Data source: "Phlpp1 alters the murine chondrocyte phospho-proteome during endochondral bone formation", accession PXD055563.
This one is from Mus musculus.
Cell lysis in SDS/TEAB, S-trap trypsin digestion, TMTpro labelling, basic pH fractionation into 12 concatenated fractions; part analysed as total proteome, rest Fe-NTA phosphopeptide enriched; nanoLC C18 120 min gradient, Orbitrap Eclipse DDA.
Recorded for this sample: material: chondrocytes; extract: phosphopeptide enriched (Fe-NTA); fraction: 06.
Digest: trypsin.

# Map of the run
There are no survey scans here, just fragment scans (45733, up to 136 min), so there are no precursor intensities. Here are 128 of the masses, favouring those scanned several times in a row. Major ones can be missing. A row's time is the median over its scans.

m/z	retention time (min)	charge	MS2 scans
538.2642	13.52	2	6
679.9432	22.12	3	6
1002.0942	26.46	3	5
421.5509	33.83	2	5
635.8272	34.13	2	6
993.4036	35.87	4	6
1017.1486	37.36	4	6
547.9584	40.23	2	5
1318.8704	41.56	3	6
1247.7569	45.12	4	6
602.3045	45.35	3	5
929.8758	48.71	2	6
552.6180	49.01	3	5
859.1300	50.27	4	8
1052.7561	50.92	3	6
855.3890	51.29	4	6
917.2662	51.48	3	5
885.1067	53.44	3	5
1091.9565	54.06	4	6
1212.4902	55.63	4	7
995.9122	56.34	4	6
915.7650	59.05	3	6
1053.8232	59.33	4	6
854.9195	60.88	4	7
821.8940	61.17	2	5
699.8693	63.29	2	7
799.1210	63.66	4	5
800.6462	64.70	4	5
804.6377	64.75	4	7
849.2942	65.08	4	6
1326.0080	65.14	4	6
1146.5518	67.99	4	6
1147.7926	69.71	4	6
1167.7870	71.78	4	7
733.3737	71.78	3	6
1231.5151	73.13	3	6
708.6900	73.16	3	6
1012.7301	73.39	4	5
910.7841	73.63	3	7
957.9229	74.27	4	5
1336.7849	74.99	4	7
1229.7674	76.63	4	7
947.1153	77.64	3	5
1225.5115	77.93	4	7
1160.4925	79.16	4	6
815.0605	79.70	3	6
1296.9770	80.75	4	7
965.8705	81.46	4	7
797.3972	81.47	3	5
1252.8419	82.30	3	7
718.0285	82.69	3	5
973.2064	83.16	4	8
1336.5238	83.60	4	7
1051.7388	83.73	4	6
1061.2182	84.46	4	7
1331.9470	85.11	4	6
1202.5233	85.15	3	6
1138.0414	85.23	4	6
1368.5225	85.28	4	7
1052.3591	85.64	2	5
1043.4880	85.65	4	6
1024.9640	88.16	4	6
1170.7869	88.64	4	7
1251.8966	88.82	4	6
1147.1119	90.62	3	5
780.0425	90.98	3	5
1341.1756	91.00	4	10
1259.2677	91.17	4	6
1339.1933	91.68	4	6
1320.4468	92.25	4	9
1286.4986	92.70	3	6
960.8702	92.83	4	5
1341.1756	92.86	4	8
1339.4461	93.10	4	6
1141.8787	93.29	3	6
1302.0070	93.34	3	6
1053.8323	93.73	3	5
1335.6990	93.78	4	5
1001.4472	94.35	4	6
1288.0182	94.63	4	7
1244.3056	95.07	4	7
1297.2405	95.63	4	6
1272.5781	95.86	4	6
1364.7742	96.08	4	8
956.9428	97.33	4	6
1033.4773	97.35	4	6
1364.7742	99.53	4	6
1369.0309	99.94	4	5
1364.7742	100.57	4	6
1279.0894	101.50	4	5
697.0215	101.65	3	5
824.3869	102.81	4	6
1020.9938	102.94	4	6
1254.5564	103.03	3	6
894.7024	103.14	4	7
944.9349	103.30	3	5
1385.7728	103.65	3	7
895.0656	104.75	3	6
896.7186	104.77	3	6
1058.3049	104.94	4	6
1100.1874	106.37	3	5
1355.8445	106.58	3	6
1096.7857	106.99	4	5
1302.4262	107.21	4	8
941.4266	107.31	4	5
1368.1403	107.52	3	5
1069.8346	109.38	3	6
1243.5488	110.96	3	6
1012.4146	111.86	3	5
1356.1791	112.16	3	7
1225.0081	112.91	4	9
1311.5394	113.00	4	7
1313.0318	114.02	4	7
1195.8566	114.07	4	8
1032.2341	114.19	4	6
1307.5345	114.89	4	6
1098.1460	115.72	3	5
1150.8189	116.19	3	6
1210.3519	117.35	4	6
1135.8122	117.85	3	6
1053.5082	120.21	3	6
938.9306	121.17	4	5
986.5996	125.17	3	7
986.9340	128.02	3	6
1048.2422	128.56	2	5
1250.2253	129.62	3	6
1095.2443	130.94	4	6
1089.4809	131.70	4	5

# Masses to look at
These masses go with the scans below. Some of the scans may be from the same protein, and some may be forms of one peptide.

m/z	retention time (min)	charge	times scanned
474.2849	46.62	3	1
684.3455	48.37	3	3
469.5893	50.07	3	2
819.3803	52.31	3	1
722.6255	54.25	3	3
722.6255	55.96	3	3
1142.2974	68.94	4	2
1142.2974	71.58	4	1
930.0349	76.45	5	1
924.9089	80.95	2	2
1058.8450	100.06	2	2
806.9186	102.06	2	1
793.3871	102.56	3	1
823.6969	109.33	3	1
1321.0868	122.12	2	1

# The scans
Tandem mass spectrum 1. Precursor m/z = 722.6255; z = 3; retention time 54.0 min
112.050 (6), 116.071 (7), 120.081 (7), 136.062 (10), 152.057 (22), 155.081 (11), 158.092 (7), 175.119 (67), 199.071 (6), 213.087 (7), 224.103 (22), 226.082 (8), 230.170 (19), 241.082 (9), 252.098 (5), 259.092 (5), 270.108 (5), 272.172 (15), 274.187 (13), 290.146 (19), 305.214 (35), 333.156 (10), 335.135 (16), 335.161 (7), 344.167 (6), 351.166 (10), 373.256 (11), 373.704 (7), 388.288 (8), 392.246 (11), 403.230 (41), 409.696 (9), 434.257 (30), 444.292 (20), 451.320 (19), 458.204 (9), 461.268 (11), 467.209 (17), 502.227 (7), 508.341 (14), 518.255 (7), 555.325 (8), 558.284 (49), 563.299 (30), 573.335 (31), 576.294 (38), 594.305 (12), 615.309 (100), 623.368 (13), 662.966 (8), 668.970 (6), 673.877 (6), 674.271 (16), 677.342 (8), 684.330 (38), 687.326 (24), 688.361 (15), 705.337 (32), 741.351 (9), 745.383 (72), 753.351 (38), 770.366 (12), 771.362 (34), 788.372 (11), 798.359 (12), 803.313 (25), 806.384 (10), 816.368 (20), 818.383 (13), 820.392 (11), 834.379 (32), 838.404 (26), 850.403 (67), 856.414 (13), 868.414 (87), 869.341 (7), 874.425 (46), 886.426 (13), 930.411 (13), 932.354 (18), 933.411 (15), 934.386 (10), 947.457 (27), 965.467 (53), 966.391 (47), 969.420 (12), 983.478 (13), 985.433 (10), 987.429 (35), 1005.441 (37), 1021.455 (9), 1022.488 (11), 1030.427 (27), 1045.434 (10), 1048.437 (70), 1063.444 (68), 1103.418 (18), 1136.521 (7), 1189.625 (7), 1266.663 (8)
Peak identities: 175.119 y1 +R, 290.146 y2 +D, 403.230 y3 +L, 518.255 y4 +D, 615.309 y5 +P, 869.341 y7 +SS(+79.97), 966.391 y8 +P, 1063.444 y9 +P, 392.246 b1 +(+304.21)-S, 674.271 b3 +S(+79.97)D, 803.313 b4 +E, 932.354 b5 +E, 1103.418 b7 +NG, 158.092 y1-NH3, 684.330 y6-H3PO4, 771.362 y7-H3PO4, 868.414 y8-H3PO4, 965.467 y9-H3PO4, 1045.434 y9-H2O, 1022.488 y10-H3PO4, 1136.521 y11-H3PO4, 461.268 b2-H3PO4, 576.294 b3-H3PO4, 705.337 b4-H3PO4, 834.379 b5-H3PO4, 1005.441 b7-H3PO4, 155.081 int GP, 213.087 int PD, 241.082 int EE-H2O, 259.092 int EE, 305.214 intact tag
Candidates: {"(+304.21)-SS(+79.97)DEENGPPSS(+79.97)PDLDR": 0.95}
From: Proline-rich AKT1 substrate 1 (Akt1s1, Q9D1F4)

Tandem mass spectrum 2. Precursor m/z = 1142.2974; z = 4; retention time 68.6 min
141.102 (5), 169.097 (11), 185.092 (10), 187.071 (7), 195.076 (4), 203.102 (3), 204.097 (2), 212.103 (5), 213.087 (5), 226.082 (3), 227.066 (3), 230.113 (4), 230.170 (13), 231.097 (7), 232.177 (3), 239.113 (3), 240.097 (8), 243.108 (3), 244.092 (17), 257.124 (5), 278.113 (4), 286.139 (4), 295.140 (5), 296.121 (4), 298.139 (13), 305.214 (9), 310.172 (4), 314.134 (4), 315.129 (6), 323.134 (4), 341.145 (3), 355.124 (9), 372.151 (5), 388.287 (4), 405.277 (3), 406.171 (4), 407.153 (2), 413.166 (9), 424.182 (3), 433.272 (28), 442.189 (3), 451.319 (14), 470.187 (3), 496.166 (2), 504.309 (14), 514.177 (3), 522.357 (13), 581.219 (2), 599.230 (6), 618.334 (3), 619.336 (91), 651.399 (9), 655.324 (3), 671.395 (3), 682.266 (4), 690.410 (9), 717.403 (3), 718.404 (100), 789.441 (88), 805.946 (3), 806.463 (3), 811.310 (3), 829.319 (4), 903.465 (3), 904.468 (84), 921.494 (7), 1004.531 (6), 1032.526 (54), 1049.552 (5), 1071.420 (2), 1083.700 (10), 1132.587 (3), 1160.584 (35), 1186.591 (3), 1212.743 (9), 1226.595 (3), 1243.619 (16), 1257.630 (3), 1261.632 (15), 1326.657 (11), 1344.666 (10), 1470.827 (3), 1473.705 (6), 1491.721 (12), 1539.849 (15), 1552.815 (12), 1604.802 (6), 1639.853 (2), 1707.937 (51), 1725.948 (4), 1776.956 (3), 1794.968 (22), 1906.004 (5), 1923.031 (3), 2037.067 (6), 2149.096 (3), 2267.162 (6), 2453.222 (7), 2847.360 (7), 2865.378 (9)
Peak identities: 451.319 y1 +K(+304.21), 522.357 y2 +A, 651.399 y3 +E, 1083.700 y4 +K(+304.21), 1212.743 y5 +E, 671.395 y6 2+ +E, 1470.827 y7 +E, 903.465 y10 2+ +PAS(+79.97), 433.272 b1 +(+304.21)-Q, 504.309 b2 +A, 619.336 b3 +D, 718.404 b4 +V, 789.441 b5 +A, 904.468 b6 +D, 1032.526 b7 +Q, 1160.584 b8 +Q, 1261.632 b9 +T, 1491.721 b11 +TE, 1604.802 b12 +L, 1539.849 y8-H3PO4, 805.946 y9-H3PO4 2+, 1707.937 y10-H3PO4, 1794.968 y11-H3PO4, 1923.031 y12-H3PO4, 2037.067 y13-H3PO4, 2267.162 y15-H3PO4, 2453.222 y17-H3PO4, 1243.619 b9-H2O, 1344.666 b10-H2O, 1473.705 b11-H2O, 405.277 a1, 690.410 a4, 1004.531 a7, 1132.587 a8, 141.102 int PA-CO, 169.097 int PA, 185.092 int SP, 187.071 int AD, 203.102 int TT, 212.103 int QT-H2O, 213.087 int TE-H2O, 230.113 int QT, 231.097 int TE, 243.108 int NQ, 244.092 int DQ, 257.124 int QQ, 286.139 int ADV, 298.139 int PAE, 315.129 int ADQ, 372.151 int DQQ, 305.214 intact tag
Candidates: {"(+304.21)-QADVADQQTTELPAENGETENQSPAS(+79.97)EEEK(+304.21)EAK(+304.21)": 0.95}
From: Non-histone chromosomal protein HMG-14 (Hmgn1, P18608)

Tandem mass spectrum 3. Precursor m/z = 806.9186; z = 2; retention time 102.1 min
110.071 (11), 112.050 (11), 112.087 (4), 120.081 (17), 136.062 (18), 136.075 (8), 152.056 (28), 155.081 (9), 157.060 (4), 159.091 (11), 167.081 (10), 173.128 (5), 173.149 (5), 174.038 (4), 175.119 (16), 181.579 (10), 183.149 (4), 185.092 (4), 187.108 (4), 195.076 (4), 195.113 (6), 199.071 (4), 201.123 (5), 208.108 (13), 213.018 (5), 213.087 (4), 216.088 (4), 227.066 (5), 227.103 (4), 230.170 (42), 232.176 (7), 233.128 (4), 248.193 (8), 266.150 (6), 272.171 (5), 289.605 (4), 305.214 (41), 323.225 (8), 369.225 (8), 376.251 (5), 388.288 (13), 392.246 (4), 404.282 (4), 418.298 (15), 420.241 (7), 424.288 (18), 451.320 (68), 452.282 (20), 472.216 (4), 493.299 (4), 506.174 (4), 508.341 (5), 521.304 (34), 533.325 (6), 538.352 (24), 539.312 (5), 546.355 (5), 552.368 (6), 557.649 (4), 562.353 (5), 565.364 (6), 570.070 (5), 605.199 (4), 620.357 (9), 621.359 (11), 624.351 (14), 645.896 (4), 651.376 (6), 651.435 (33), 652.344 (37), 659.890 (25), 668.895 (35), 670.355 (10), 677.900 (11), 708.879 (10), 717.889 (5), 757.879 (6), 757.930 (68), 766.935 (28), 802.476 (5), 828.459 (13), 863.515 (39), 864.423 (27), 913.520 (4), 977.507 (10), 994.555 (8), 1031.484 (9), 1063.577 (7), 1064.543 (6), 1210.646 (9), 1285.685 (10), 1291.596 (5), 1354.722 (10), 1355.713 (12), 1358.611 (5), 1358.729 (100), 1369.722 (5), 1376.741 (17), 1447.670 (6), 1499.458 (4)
Peak identities: 451.320 y1 +K(+304.21), 538.352 y2 +S, 651.435 y3 +L, 863.515 y5 +PD, 994.555 y6 +M, 452.282 b1 +(+304.21)-F, 1063.577 y7-H3PO4, 521.304 b2-H3PO4, 652.344 b3-H3PO4, 864.423 b5-H3PO4, 977.507 b6-H3PO4, 1064.543 b7-H3PO4, 424.288 a1, 757.930 p-H3PO4 2+, 120.081 F immonium, 305.214 intact tag
Candidates: {"(+304.21)-FS(+79.97)MPDLSK(+304.21)": 0.99}
From: Prickle-like protein 2 (Prickle2, Q80Y24)

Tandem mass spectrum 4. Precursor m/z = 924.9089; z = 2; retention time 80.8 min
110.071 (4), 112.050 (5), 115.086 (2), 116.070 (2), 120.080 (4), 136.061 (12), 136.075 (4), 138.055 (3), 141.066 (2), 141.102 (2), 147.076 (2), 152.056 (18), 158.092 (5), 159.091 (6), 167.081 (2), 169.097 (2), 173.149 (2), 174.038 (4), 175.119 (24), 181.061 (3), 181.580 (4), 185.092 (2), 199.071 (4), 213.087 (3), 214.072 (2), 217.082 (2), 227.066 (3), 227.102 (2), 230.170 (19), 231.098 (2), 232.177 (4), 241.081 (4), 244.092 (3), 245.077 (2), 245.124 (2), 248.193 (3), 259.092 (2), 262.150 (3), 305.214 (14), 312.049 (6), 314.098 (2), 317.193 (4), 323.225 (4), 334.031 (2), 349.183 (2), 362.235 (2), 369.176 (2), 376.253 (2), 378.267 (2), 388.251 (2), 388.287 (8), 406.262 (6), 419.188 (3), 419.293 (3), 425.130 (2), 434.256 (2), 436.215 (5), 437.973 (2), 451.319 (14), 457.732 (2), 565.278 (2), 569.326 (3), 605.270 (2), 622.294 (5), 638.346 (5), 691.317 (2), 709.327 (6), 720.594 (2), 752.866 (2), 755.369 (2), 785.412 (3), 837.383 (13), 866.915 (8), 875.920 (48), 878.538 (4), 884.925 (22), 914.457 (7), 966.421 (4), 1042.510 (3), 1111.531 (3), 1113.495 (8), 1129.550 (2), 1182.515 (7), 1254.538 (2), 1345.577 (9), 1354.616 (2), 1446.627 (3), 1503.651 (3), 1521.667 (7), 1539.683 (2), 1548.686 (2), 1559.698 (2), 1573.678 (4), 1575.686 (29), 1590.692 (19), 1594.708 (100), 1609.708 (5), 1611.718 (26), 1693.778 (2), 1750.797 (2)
Peak identities: 175.119 y1 +R, 262.150 y2 +S, 349.183 y3 +S, 436.215 y4 +S, 622.294 y5 +W, 709.327 y6 +S, 837.383 y7 +Q, 966.421 y8 +E, 1113.495 y9 +F, 406.262 b1 +(+304.21)-T, 569.326 b2 +Y, 158.092 y1-NH3, 245.124 y2-NH3, 605.270 y5-NH3, 691.317 y6-H2O, 1182.515 y10-H3PO4, 1345.577 y11-H3PO4, 638.346 b3-H3PO4, 785.412 b4-H3PO4, 914.457 b5-H3PO4, 1042.510 b6-H3PO4, 1129.550 b7-H3PO4, 378.267 a1, 875.920 p-H3PO4 2+, 120.080 F immonium, 136.075 Y immonium, 159.091 W immonium, 305.214 intact tag
Candidates: {"(+304.21)-TYS(+79.97)FEQSWSSSR": 0.99}
From: Partitioning defective 3 homolog (Pard3, Q99NH2)

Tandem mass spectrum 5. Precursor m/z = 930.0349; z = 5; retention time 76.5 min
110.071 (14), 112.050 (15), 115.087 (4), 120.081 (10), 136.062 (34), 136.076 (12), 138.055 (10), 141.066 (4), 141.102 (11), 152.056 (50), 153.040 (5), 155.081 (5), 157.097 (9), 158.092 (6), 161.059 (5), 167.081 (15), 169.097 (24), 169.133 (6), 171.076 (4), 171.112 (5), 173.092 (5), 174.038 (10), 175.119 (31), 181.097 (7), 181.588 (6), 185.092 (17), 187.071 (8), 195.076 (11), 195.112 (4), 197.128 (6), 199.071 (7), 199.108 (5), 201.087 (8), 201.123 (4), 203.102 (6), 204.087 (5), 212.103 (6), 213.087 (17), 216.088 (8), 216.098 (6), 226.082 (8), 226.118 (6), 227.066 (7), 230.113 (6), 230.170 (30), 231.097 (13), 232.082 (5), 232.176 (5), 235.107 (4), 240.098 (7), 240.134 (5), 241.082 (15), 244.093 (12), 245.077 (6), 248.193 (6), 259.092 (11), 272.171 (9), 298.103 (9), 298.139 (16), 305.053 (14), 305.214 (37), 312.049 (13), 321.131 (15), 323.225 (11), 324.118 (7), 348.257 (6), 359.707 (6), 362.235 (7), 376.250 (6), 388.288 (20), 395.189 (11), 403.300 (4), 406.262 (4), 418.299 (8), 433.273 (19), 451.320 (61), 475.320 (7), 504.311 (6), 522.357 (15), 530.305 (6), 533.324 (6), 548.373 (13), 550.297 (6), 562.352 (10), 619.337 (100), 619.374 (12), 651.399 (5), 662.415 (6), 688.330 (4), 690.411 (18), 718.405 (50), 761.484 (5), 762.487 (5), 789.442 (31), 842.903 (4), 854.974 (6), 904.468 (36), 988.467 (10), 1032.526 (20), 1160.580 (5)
Peak identities: 451.320 y1 +K(+304.21), 522.357 y2 +A, 651.399 y3 +E, 433.273 b1 +(+304.21)-Q, 504.311 b2 +A, 619.337 b3 +D, 718.405 b4 +V, 789.442 b5 +A, 904.468 b6 +D, 1032.526 b7 +Q, 1160.580 b8 +Q, 690.411 a4, 298.139 int PAE, 305.214 intact tag
Candidates: {"(+304.21)-QADVADQQTT(+79.97)ELPAENGETENQS(+79.97)PASEEEK(+304.21)EAK(+304.21)": 0.25, "(+304.21)-QADVADQQT(+79.97)TELPAENGETENQS(+79.97)PASEEEK(+304.21)EAK(+304.21)": 0.20, "(+304.21)-QADVADQQTTELPAENGET(+79.97)ENQS(+79.97)PASEEEK(+304.21)EAK(+304.21)": 0.15, "(+304.21)-QADVADQQTTELPAENGETENQS(+79.97)PAS(+79.97)EEEK(+304.21)EAK(+304.21)": 0.10, "anything else": 0.30}
From: Non-histone chromosomal protein HMG-14 (Hmgn1, P18608), if the peptide is right

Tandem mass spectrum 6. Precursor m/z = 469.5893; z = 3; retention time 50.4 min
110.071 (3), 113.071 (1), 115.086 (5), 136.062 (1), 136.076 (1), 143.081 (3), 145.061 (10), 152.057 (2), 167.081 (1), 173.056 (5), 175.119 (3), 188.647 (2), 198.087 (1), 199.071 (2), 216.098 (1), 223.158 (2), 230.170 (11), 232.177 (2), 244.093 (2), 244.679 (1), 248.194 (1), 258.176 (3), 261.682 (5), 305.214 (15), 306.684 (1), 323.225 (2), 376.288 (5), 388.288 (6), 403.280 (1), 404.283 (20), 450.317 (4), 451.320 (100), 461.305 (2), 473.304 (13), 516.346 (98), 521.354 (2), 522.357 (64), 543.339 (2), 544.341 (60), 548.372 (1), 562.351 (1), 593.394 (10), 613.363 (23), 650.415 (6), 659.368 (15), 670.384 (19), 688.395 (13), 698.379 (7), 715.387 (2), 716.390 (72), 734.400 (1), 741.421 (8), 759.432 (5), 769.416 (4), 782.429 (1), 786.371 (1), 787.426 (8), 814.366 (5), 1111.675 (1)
Peak identities: 451.320 y1 +K(+304.21), 522.357 y2 +A, 261.682 y2 2+, 593.394 y3 +A, 650.415 y4 +G, 404.283 b1 +(+304.21)-V, 814.366 b5, 473.304 b2-H3PO4, 544.341 b3-H3PO4, 659.368 b4-H3PO4, 716.390 b5-H3PO4, 787.426 b6-H3PO4, 376.288 a1, 786.371 a5, 115.086 int AA-CO, 143.081 int AA, 145.061 int DG-CO, 173.056 int DG, 244.093 int ADG, 305.214 intact tag
Candidates: {"(+304.21)-VS(+79.97)ADGAAK(+304.21)": 0.99}
From: Non-histone chromosomal protein HMG-14 (Hmgn1, P18608)

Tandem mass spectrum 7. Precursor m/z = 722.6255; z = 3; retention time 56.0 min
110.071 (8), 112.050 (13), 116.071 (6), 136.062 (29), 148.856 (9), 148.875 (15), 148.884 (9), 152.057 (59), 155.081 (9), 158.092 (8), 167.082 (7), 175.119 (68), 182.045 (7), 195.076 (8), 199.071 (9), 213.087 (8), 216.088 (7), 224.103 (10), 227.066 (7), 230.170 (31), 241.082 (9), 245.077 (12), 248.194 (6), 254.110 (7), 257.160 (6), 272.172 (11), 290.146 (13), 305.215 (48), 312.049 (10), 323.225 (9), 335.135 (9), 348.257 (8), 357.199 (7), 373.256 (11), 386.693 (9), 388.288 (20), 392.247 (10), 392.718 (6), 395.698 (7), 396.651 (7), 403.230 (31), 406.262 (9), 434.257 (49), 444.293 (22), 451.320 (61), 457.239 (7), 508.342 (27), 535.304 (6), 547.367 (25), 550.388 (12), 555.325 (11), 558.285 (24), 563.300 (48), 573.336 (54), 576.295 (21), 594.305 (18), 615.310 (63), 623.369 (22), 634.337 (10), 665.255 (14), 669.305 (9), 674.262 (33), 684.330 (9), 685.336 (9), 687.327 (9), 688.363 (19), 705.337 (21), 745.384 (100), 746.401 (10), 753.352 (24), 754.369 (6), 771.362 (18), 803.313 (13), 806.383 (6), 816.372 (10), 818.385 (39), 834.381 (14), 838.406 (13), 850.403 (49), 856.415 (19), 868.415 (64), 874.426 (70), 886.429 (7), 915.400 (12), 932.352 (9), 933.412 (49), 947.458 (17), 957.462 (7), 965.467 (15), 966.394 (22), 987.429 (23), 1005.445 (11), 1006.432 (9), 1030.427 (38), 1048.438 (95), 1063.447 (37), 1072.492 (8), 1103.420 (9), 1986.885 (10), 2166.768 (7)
Same precursor as scan 1, but 2 min later. Shared peaks include that scan's b5, b7, y1, y2, y3, y5, y8 and y9.
Peak identities: 175.119 y1 +R, 290.146 y2 +D, 403.230 y3 +L, 615.310 y5 +PD, 966.394 y8 +PSS(+79.97), 1063.447 y9 +P, 392.247 b1 +(+304.21)-S, 803.313 b4 +S(+79.97)DE, 932.352 b5 +E, 1103.420 b7 +NG, 158.092 y1-NH3, 684.330 y6-H3PO4, 771.362 y7-H3PO4, 868.415 y8-H3PO4, 965.467 y9-H3PO4, 576.295 b3-H3PO4, 705.337 b4-H3PO4, 834.381 b5-H3PO4, 1005.445 b7-H3PO4, 305.215 intact tag
Candidates: {"(+304.21)-SS(+79.97)DEENGPPSS(+79.97)PDLDR": 0.95}
From: Proline-rich AKT1 substrate 1 (Akt1s1, Q9D1F4)

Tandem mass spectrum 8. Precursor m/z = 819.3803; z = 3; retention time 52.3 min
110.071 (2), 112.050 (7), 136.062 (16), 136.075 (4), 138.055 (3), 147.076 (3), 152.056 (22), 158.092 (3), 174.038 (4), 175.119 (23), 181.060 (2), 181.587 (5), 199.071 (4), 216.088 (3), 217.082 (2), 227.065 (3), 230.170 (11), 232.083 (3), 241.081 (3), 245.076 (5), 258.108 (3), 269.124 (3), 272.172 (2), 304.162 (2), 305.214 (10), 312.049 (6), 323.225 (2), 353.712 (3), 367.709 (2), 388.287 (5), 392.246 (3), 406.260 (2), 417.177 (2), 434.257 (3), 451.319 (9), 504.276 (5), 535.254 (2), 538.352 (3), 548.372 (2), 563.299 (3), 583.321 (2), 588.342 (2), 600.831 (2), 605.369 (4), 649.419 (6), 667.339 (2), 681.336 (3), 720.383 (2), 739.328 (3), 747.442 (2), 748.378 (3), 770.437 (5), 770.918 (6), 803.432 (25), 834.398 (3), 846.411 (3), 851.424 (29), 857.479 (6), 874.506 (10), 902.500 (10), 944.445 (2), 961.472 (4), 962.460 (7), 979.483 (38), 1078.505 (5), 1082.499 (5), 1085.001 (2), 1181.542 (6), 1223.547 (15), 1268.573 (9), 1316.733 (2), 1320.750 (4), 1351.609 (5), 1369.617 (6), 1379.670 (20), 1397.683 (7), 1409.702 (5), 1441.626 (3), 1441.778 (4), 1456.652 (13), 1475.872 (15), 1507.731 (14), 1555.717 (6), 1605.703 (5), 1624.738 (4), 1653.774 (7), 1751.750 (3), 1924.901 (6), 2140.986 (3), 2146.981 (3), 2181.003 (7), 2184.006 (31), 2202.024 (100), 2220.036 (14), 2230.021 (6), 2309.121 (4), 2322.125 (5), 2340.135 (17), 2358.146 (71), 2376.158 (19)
Peak identities: 175.119 y1 +R, 304.162 y2 +E, 504.276 y4 +SL, 667.339 y5 +Y, 851.424 y7 +PS, 979.483 y8 +Q, 1181.542 y10 +SD, 1268.573 y11 +S, 1369.617 y12 +T, 1456.652 y13 +S, 1555.717 y14 +V, 392.246 b1 +(+304.21)-S, 605.369 b3 +GR, 367.709 b4 2+ +E, 739.328 b11 2+, 1605.703 b12 +Q, 158.092 y1-NH3, 834.398 y7-NH3, 961.472 y8-H2O, 962.460 y8-NH3, 1351.609 y12-H2O, 1624.738 y15-H3PO4, 588.342 b3-NH3, 803.432 b5-H3PO4, 902.500 b6-H3PO4, 535.254 b7-H2O 2+, 1379.670 b11-H3PO4, 1507.731 b12-H3PO4, 846.411 b14-H3PO4 2+, 136.075 Y immonium, 305.214 intact tag
Candidates: {"(+304.21)-SGRES(+79.97)VSTSSDQPSYSLER": 0.98}
From: Partitioning defective 3 homolog (Pard3, Q99NH2)

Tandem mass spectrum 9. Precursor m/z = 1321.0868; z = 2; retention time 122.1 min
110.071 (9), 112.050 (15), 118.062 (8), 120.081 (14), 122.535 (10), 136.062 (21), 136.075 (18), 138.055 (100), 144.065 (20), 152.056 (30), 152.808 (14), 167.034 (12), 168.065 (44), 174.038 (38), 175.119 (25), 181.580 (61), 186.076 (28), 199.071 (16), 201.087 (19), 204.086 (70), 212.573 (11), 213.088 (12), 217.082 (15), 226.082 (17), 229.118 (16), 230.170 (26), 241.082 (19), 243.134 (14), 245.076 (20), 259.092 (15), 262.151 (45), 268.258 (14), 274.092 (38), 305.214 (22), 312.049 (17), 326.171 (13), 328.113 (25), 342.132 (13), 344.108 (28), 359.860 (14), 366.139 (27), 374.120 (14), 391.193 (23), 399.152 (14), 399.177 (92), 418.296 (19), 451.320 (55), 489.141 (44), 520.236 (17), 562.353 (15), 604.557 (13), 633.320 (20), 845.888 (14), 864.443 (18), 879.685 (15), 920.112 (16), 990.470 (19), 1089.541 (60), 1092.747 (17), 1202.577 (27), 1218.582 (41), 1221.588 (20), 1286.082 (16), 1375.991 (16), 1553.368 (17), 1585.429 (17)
Peak identities: no ion series assigned
Candidates: none found

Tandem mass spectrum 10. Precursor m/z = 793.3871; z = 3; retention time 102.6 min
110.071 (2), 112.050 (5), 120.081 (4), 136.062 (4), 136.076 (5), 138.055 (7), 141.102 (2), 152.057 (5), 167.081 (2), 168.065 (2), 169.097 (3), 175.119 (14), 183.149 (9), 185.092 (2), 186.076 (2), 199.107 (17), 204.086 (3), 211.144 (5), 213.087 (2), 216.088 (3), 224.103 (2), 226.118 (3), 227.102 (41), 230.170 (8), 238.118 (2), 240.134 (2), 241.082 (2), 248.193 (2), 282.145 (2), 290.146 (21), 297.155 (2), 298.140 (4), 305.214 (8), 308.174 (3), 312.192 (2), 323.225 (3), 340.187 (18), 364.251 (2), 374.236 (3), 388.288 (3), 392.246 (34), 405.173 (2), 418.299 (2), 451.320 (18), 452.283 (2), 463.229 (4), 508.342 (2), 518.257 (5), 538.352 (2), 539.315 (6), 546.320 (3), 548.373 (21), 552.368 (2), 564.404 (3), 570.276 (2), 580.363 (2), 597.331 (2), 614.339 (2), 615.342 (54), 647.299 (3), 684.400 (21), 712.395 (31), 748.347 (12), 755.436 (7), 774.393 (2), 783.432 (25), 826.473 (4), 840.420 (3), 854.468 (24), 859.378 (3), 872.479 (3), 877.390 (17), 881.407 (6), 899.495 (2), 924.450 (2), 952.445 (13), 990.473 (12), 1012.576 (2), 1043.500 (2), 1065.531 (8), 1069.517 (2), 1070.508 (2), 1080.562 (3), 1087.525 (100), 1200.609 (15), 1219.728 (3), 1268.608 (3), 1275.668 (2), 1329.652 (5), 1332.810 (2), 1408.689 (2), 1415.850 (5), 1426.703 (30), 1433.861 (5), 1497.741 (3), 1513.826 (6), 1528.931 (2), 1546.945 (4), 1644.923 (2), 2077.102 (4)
Peak identities: 175.119 y1 +R, 290.146 y2 +D, 405.173 y3 +D, 518.257 y4 +L, 647.299 y5 +E, 748.347 y6 +T, 877.390 y7 +E, 990.473 y8 +I, 1087.525 y9 +P, 1200.609 y10 +L, 1329.652 y11 +E, 1426.703 y12 +P, 1497.741 y13 +A, 392.246 b1 +(+304.21)-S, 546.320 b3 +PG, 881.407 b6 +S(+79.97)PA, 952.445 b7 +A, 859.378 y7-H2O, 1069.517 y9-H2O, 1070.508 y9-NH3, 1408.689 y12-H2O, 615.342 b4-H3PO4, 712.395 b5-H3PO4, 783.432 b6-H3PO4, 854.468 b7-H3PO4, 1080.562 b9-H3PO4, 364.251 a1, 924.450 a7, 141.102 int PA-CO, 169.097 int PA, 183.149 int LP-CO, 199.107 int PE-CO, 211.144 int LP, 227.102 int PE, 240.134 int PAA, 298.140 int APE, 340.187 int PEL, 570.276 int PIETE, 305.214 intact tag
Candidates: {"(+304.21)-SPGS(+79.97)PAAPELPIETELDDR": 0.99}
From: Partitioning defective 3 homolog (Pard3, Q99NH2)

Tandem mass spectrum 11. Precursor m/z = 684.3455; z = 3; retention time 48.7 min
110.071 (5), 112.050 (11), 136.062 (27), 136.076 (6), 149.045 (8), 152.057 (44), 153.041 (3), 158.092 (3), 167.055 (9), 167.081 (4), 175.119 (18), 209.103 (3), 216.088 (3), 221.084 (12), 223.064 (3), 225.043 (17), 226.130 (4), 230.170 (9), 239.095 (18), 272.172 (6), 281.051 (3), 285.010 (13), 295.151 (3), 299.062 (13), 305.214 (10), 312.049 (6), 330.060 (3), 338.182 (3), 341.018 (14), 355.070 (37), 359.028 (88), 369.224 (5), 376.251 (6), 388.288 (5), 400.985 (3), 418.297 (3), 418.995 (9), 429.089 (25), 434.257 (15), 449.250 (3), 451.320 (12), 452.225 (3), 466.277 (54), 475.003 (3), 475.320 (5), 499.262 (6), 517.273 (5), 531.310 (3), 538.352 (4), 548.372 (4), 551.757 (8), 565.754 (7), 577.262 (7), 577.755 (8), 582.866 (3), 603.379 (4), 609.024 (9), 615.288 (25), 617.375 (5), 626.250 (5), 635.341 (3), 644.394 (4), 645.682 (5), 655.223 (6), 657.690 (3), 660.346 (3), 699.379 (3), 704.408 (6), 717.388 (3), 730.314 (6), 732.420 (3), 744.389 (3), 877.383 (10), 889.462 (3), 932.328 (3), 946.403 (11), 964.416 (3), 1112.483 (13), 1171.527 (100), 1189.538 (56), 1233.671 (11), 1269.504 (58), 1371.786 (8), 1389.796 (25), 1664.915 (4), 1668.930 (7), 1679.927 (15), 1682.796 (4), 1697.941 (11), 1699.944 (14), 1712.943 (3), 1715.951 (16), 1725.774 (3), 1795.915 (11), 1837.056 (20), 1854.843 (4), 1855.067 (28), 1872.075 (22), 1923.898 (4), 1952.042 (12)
Peak identities: 175.119 y1 +R, 272.172 y2 +P, 369.224 y3 +P, 466.277 y4 +P, 376.251 b1 +(+304.21)-A, 475.320 b2 +V, 603.379 b3 +Q, 732.420 b4 +E, 582.866 b5 2+ +K(+304.21), 1682.796 b9, 158.092 y1-NH3, 449.250 y4-NH3, 617.375 b6-H3PO4 2+, 744.389 b8-H3PO4 2+, 305.214 intact tag
Candidates: {"(+304.21)-AVQEK(+304.21)S(+79.97)SS(+79.97)PPPR": 0.65, "(+304.21)-AVQEK(+304.21)S(+79.97)S(+79.97)SPPPR": 0.15, "(+304.21)-AVQEK(+304.21)SS(+79.97)S(+79.97)PPPR": 0.05}
From: Thyroid hormone receptor-associated protein 3 (Thrap3, Q569Z6)

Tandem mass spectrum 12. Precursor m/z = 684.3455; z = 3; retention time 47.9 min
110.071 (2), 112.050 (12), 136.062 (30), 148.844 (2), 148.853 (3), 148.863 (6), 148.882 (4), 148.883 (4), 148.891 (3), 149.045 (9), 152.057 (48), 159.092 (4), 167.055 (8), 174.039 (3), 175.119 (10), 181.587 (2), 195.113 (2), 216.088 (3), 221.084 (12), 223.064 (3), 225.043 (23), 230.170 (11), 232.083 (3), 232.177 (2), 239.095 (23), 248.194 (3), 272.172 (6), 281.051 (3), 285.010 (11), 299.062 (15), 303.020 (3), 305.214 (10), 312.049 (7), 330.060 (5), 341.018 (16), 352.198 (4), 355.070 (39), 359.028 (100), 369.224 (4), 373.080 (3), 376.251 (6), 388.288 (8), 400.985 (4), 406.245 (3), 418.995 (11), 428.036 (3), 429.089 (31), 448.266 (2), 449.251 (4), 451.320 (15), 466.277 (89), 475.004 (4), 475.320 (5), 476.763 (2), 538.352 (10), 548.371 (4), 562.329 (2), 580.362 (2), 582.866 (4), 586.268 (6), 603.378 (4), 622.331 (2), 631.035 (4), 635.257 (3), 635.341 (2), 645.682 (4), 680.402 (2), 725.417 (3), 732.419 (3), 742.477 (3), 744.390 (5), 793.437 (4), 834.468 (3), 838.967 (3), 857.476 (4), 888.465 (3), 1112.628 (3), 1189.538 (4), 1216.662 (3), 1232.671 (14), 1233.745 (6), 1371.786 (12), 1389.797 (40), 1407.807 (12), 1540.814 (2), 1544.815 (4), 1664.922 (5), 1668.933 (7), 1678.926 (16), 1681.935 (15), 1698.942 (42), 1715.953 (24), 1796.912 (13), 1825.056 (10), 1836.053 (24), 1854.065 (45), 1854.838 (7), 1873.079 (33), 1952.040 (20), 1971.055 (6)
Peak identities: 175.119 y1 +R, 272.172 y2 +P, 369.224 y3 +P, 466.277 y4 +P, 376.251 b1 +(+304.21)-A, 475.320 b2 +V, 603.378 b3 +Q, 732.419 b4 +E, 582.866 b5 2+ +K(+304.21), 352.198 y3-NH3, 448.266 y4-H2O, 449.251 y4-NH3, 622.331 y6-H3PO4, 1233.745 b6-H3PO4, 744.390 b8-H3PO4 2+, 305.214 intact tag
Candidates: {"(+304.21)-AVQEK(+304.21)S(+79.97)SS(+79.97)PPPR": 0.75, "(+304.21)-AVQEK(+304.21)S(+79.97)S(+79.97)SPPPR": 0.15, "anything else": 0.10}
From: Thyroid hormone receptor-associated protein 3 (Thrap3, Q569Z6)

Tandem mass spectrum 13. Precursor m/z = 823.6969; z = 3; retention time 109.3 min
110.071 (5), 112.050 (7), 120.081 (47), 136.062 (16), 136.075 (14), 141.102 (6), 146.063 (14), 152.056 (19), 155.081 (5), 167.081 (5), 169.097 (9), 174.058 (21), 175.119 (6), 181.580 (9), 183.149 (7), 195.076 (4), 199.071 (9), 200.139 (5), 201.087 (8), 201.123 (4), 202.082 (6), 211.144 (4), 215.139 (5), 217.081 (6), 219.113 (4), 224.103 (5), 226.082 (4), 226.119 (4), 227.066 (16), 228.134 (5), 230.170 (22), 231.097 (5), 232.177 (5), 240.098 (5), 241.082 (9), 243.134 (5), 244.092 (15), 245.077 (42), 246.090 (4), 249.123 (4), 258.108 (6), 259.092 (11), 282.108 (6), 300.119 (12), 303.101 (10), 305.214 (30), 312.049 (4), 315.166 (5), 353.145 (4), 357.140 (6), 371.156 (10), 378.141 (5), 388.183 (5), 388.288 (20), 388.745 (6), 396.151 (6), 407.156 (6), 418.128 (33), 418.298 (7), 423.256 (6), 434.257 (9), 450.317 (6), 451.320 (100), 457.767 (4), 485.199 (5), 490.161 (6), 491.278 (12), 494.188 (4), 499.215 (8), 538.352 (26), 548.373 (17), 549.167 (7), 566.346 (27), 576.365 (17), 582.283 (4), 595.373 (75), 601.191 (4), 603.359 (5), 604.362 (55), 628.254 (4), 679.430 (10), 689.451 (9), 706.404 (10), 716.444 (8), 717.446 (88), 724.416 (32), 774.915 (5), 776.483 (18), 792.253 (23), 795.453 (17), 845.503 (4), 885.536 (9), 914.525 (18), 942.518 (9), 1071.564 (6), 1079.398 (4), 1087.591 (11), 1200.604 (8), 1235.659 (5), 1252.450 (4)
Peak identities: 451.320 y1 +K(+304.21), 538.352 y2 +S, 595.373 y3 +G, 724.416 y4 +E, 795.453 y5 +A, 942.518 y6 +F, 1071.564 y7 +E, 1200.604 y8 +E, 174.058 b1 +(+42.01)-M, 303.101 b2 +E, 418.128 b3 +D, 549.167 b4 +M, 792.253 b6 +NE, 706.404 y4-H2O, 1252.450 b10-NH3, 146.063 a1, 240.098 int AEG-H2O, 258.108 int AEG, 315.166 int SNI, 407.156 int NEY, 490.161 int EDMN, 494.188 int NEYS, 120.081 F immonium, 136.075 Y immonium, 305.214 intact tag
Candidates: {"(+42.01)-MEDMNEYSNIEEFAEGSK(+304.21)": 0.99}
From: Heterogeneous nuclear ribonucleoprotein D-like (Hnrnpdl, Q9Z130)

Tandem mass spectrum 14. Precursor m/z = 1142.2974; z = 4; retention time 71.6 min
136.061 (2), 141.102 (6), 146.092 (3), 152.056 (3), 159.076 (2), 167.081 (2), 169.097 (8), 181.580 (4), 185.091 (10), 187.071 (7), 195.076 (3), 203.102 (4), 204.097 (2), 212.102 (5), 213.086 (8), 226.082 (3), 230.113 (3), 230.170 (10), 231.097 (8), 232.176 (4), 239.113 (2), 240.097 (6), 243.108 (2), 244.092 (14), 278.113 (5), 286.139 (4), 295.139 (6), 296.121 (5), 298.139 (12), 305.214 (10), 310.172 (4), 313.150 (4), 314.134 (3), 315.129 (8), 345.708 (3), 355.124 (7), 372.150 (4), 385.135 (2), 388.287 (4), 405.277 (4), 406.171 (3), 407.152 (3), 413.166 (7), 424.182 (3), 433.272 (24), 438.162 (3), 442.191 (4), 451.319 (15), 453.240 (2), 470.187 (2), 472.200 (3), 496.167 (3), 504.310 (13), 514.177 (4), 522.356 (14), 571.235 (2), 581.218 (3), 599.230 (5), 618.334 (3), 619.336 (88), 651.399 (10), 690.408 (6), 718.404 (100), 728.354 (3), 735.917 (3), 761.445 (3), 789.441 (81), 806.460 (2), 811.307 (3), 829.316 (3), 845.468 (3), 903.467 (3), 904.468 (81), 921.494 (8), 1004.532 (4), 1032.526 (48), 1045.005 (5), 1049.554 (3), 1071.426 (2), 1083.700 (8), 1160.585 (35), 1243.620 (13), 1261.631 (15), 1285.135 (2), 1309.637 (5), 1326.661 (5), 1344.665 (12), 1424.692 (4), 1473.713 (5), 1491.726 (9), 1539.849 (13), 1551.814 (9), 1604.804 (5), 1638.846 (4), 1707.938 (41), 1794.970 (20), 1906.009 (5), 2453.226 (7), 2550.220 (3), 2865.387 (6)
The same precursor as scan 2, but 3 min later. Shared peaks include scan 2's b9, b11, b12, y1, y2, y3, y4 and y10 2+.
Peak identities: 451.319 y1 +K(+304.21), 522.356 y2 +A, 651.399 y3 +E, 1083.700 y4 +K(+304.21), 735.917 y7 2+ +EEE, 903.467 y10 2+ +PAS(+79.97), 433.272 b1 +(+304.21)-Q, 504.310 b2 +A, 619.336 b3 +D, 718.404 b4 +V, 789.441 b5 +A, 904.468 b6 +D, 1032.526 b7 +Q, 1160.585 b8 +Q, 1261.631 b9 +T, 1491.726 b11 +TE, 1604.804 b12 +L, 1539.849 y8-H3PO4, 1707.938 y10-H3PO4, 1794.970 y11-H3PO4, 2453.226 y17-H3PO4, 1243.620 b9-H2O, 1344.665 b10-H2O, 1473.713 b11-H2O, 405.277 a1, 690.408 a4, 761.445 a5, 1004.532 a7, 141.102 int PA-CO, 159.076 int AD-CO, 167.081 int SP-H2O, 169.097 int PA, 185.091 int SP, 187.071 int AD, 203.102 int TT, 212.102 int QT-H2O, 213.086 int TE-H2O, 230.113 int QT, 231.097 int TE, 243.108 int NQ, 244.092 int DQ, 286.139 int ADV, 295.139 int QSP-H2O, 298.139 int PAE, 313.150 int QSP, 315.129 int ADQ, 372.150 int DQQ, 305.214 intact tag
Candidates: {"(+304.21)-QADVADQQTTELPAENGETENQSPAS(+79.97)EEEK(+304.21)EAK(+304.21)": 0.98}
From: Non-histone chromosomal protein HMG-14 (Hmgn1, P18608)

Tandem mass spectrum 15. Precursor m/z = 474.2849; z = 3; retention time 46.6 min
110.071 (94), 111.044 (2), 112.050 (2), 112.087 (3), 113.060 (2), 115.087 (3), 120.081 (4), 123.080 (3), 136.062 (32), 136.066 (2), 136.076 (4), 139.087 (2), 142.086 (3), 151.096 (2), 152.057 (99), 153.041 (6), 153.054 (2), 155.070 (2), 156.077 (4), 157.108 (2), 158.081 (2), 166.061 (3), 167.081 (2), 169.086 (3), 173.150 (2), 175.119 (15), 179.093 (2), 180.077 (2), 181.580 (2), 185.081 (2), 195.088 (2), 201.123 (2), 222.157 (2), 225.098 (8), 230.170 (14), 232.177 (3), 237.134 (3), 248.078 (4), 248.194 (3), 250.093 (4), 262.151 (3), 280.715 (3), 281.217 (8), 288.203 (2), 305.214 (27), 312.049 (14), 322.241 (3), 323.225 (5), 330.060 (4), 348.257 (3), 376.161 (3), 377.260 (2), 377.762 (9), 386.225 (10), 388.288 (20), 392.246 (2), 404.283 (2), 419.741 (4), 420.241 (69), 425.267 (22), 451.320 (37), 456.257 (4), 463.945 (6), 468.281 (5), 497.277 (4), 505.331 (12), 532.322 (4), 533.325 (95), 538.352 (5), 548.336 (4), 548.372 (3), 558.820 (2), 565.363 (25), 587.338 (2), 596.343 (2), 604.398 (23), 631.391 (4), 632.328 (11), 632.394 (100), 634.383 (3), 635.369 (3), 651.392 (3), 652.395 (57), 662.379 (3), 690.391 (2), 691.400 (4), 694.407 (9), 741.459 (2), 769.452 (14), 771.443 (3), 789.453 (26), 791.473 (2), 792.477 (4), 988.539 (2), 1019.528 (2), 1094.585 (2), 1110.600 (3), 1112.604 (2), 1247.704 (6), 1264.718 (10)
Peak identities: 451.320 y1 +K(+304.21), 565.363 y2 +N, 652.395 y3 +S, 789.453 y4 +H, 420.241 b1 +(+304.21)-D, 533.325 b2 +L, 632.394 b3 +V, 769.452 b4 +H, 548.336 y2-NH3, 634.383 y3-H2O, 635.369 y3-NH3, 771.443 y4-H2O, 386.225 y4-H2O 2+, 419.741 b5-H2O 2+, 392.246 a1, 505.331 a2, 604.398 a3, 741.459 a4, 468.281 p-H2O 3+, 225.098 int HS, 237.134 int VH, 110.071 H immonium, 305.214 intact tag
Candidates: {"(+304.21)-DLVHSNK(+304.21)": 0.99}
From: Thyroid hormone receptor-associated protein 3 (Thrap3, Q569Z6)

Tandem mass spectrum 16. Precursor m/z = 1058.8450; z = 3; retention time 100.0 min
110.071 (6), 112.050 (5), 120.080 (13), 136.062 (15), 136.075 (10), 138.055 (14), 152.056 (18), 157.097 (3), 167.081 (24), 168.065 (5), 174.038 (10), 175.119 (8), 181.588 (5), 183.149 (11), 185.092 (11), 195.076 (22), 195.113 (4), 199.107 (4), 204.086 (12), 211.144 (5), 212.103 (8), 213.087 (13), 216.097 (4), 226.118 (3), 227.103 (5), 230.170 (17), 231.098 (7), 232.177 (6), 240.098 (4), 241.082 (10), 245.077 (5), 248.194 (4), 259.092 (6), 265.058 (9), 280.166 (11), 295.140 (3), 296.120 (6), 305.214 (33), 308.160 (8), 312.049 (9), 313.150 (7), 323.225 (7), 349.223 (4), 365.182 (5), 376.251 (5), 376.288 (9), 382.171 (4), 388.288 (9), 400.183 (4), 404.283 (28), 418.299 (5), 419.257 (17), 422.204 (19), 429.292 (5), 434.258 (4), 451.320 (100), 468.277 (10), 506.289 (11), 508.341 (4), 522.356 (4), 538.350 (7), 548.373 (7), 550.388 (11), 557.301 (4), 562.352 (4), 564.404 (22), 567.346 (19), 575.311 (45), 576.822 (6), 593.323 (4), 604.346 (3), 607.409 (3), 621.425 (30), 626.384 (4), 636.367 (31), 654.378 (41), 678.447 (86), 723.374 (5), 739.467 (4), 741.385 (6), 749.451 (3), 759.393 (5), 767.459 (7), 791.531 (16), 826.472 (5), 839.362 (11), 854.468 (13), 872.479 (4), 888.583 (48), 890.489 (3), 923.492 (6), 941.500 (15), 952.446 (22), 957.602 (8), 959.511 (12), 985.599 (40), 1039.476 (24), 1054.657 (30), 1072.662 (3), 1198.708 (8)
Peak identities: 451.320 y1 +K(+304.21), 564.404 y2 +I, 621.425 y3 +G, 678.447 y4 +G, 791.531 y5 +L, 888.583 y6 +P, 576.822 y8 2+ +PS(+79.97), 419.257 b1 +(+304.21)-N, 506.289 b2 +S, 957.602 y7-H3PO4, 1054.657 y8-H3PO4, 1198.708 y10-H3PO4, 575.311 b3-H3PO4, 759.393 b5-H3PO4, 839.362 b5-H2O, 872.479 b6-H3PO4, 952.446 b6-H2O, 959.511 b7-H3PO4, 1039.476 b7-H2O, 157.097 int PS-CO, 167.081 int PS-H2O, 183.149 int PL-CO, 185.092 int PS, 211.144 int PL, 212.103 int PN, 216.097 int NT, 265.058 int S(+79.97)P, 295.140 int PNT-H2O, 313.150 int PNT, 400.183 int SPNT, 120.080 F immonium, 305.214 intact tag
Candidates: {"(+304.21)-NSS(+79.97)PSISPNTSFASDGSPS(+79.97)PLGGIK(+304.21) picked at isotope +2": 0.75, "(+304.21)-NSSPSIS(+79.97)PNTSFASDGSPS(+79.97)PLGGIK(+304.21) picked at isotope +2": 0.10, "(+304.21)-NSSPS(+79.97)ISPNTSFASDGSPS(+79.97)PLGGIK(+304.21) picked at isotope +2": 0.05}
From: 5'-3' exoribonuclease 2 (Xrn2, Q9DBR1)

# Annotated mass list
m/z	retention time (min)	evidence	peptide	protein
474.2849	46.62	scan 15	(+304.21)-DLVHSNK(+304.21)	Thrap3
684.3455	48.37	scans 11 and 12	(+304.21)-AVQEK(+304.21)S(+79.97)SS(+79.97)PPPR (site uncertain)	Thrap3
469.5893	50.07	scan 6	(+304.21)-VS(+79.97)ADGAAK(+304.21)	Hmgn1
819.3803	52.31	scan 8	(+304.21)-SGRES(+79.97)VSTSSDQPSYSLER	Pard3
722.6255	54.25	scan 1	(+304.21)-SS(+79.97)DEENGPPSS(+79.97)PDLDR	Akt1s1
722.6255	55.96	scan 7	(+304.21)-SS(+79.97)DEENGPPSS(+79.97)PDLDR	Akt1s1
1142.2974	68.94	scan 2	(+304.21)-QADVADQQTTELPAENGETENQSPAS(+79.97)EEEK(+304.21)EAK(+304.21)	Hmgn1
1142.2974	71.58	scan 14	(+304.21)-QADVADQQTTELPAENGETENQSPAS(+79.97)EEEK(+304.21)EAK(+304.21)	Hmgn1
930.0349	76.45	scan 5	(+304.21)-QADVADQQTT(+79.97)ELPAENGETENQS(+79.97)PASEEEK(+304.21)EAK(+304.21) (only a guess)	Hmgn1, if the peptide is right
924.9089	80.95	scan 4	(+304.21)-TYS(+79.97)FEQSWSSSR	Pard3
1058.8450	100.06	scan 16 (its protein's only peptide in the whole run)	(+304.21)-NSS(+79.97)PSISPNTSFASDGSPS(+79.97)PLGGIK(+304.21) picked at isotope +2 (site uncertain)	Xrn2 (rests on one peptide)
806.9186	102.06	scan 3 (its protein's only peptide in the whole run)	(+304.21)-FS(+79.97)MPDLSK(+304.21)	Prickle2 (rests on one peptide)
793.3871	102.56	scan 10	(+304.21)-SPGS(+79.97)PAAPELPIETELDDR	Pard3
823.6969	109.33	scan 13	(+42.01)-MEDMNEYSNIEEFAEGSK(+304.21)	Hnrnpdl
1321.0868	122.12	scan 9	unassigned	-

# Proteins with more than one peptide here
- Scans 2, 6 and 14: 2 peptides of Non-histone chromosomal protein HMG-14 (Hmgn1, P18608). These scans cover residues 6-13 and 62-94 of its 96 residues. Scan 5 may belong here too.
- Scans 4, 8 and 10: 3 peptides of Partitioning defective 3 homolog (Pard3, Q99NH2). These scans cover residues 692-710, 954-972 and 1170-1181 of its 1333 residues.
- Scans 11, 12 and 15: 2 peptides of Thyroid hormone receptor-associated protein 3 (Thrap3, Q569Z6). These scans cover residues 525-536 and 593-599 of its 951 residues.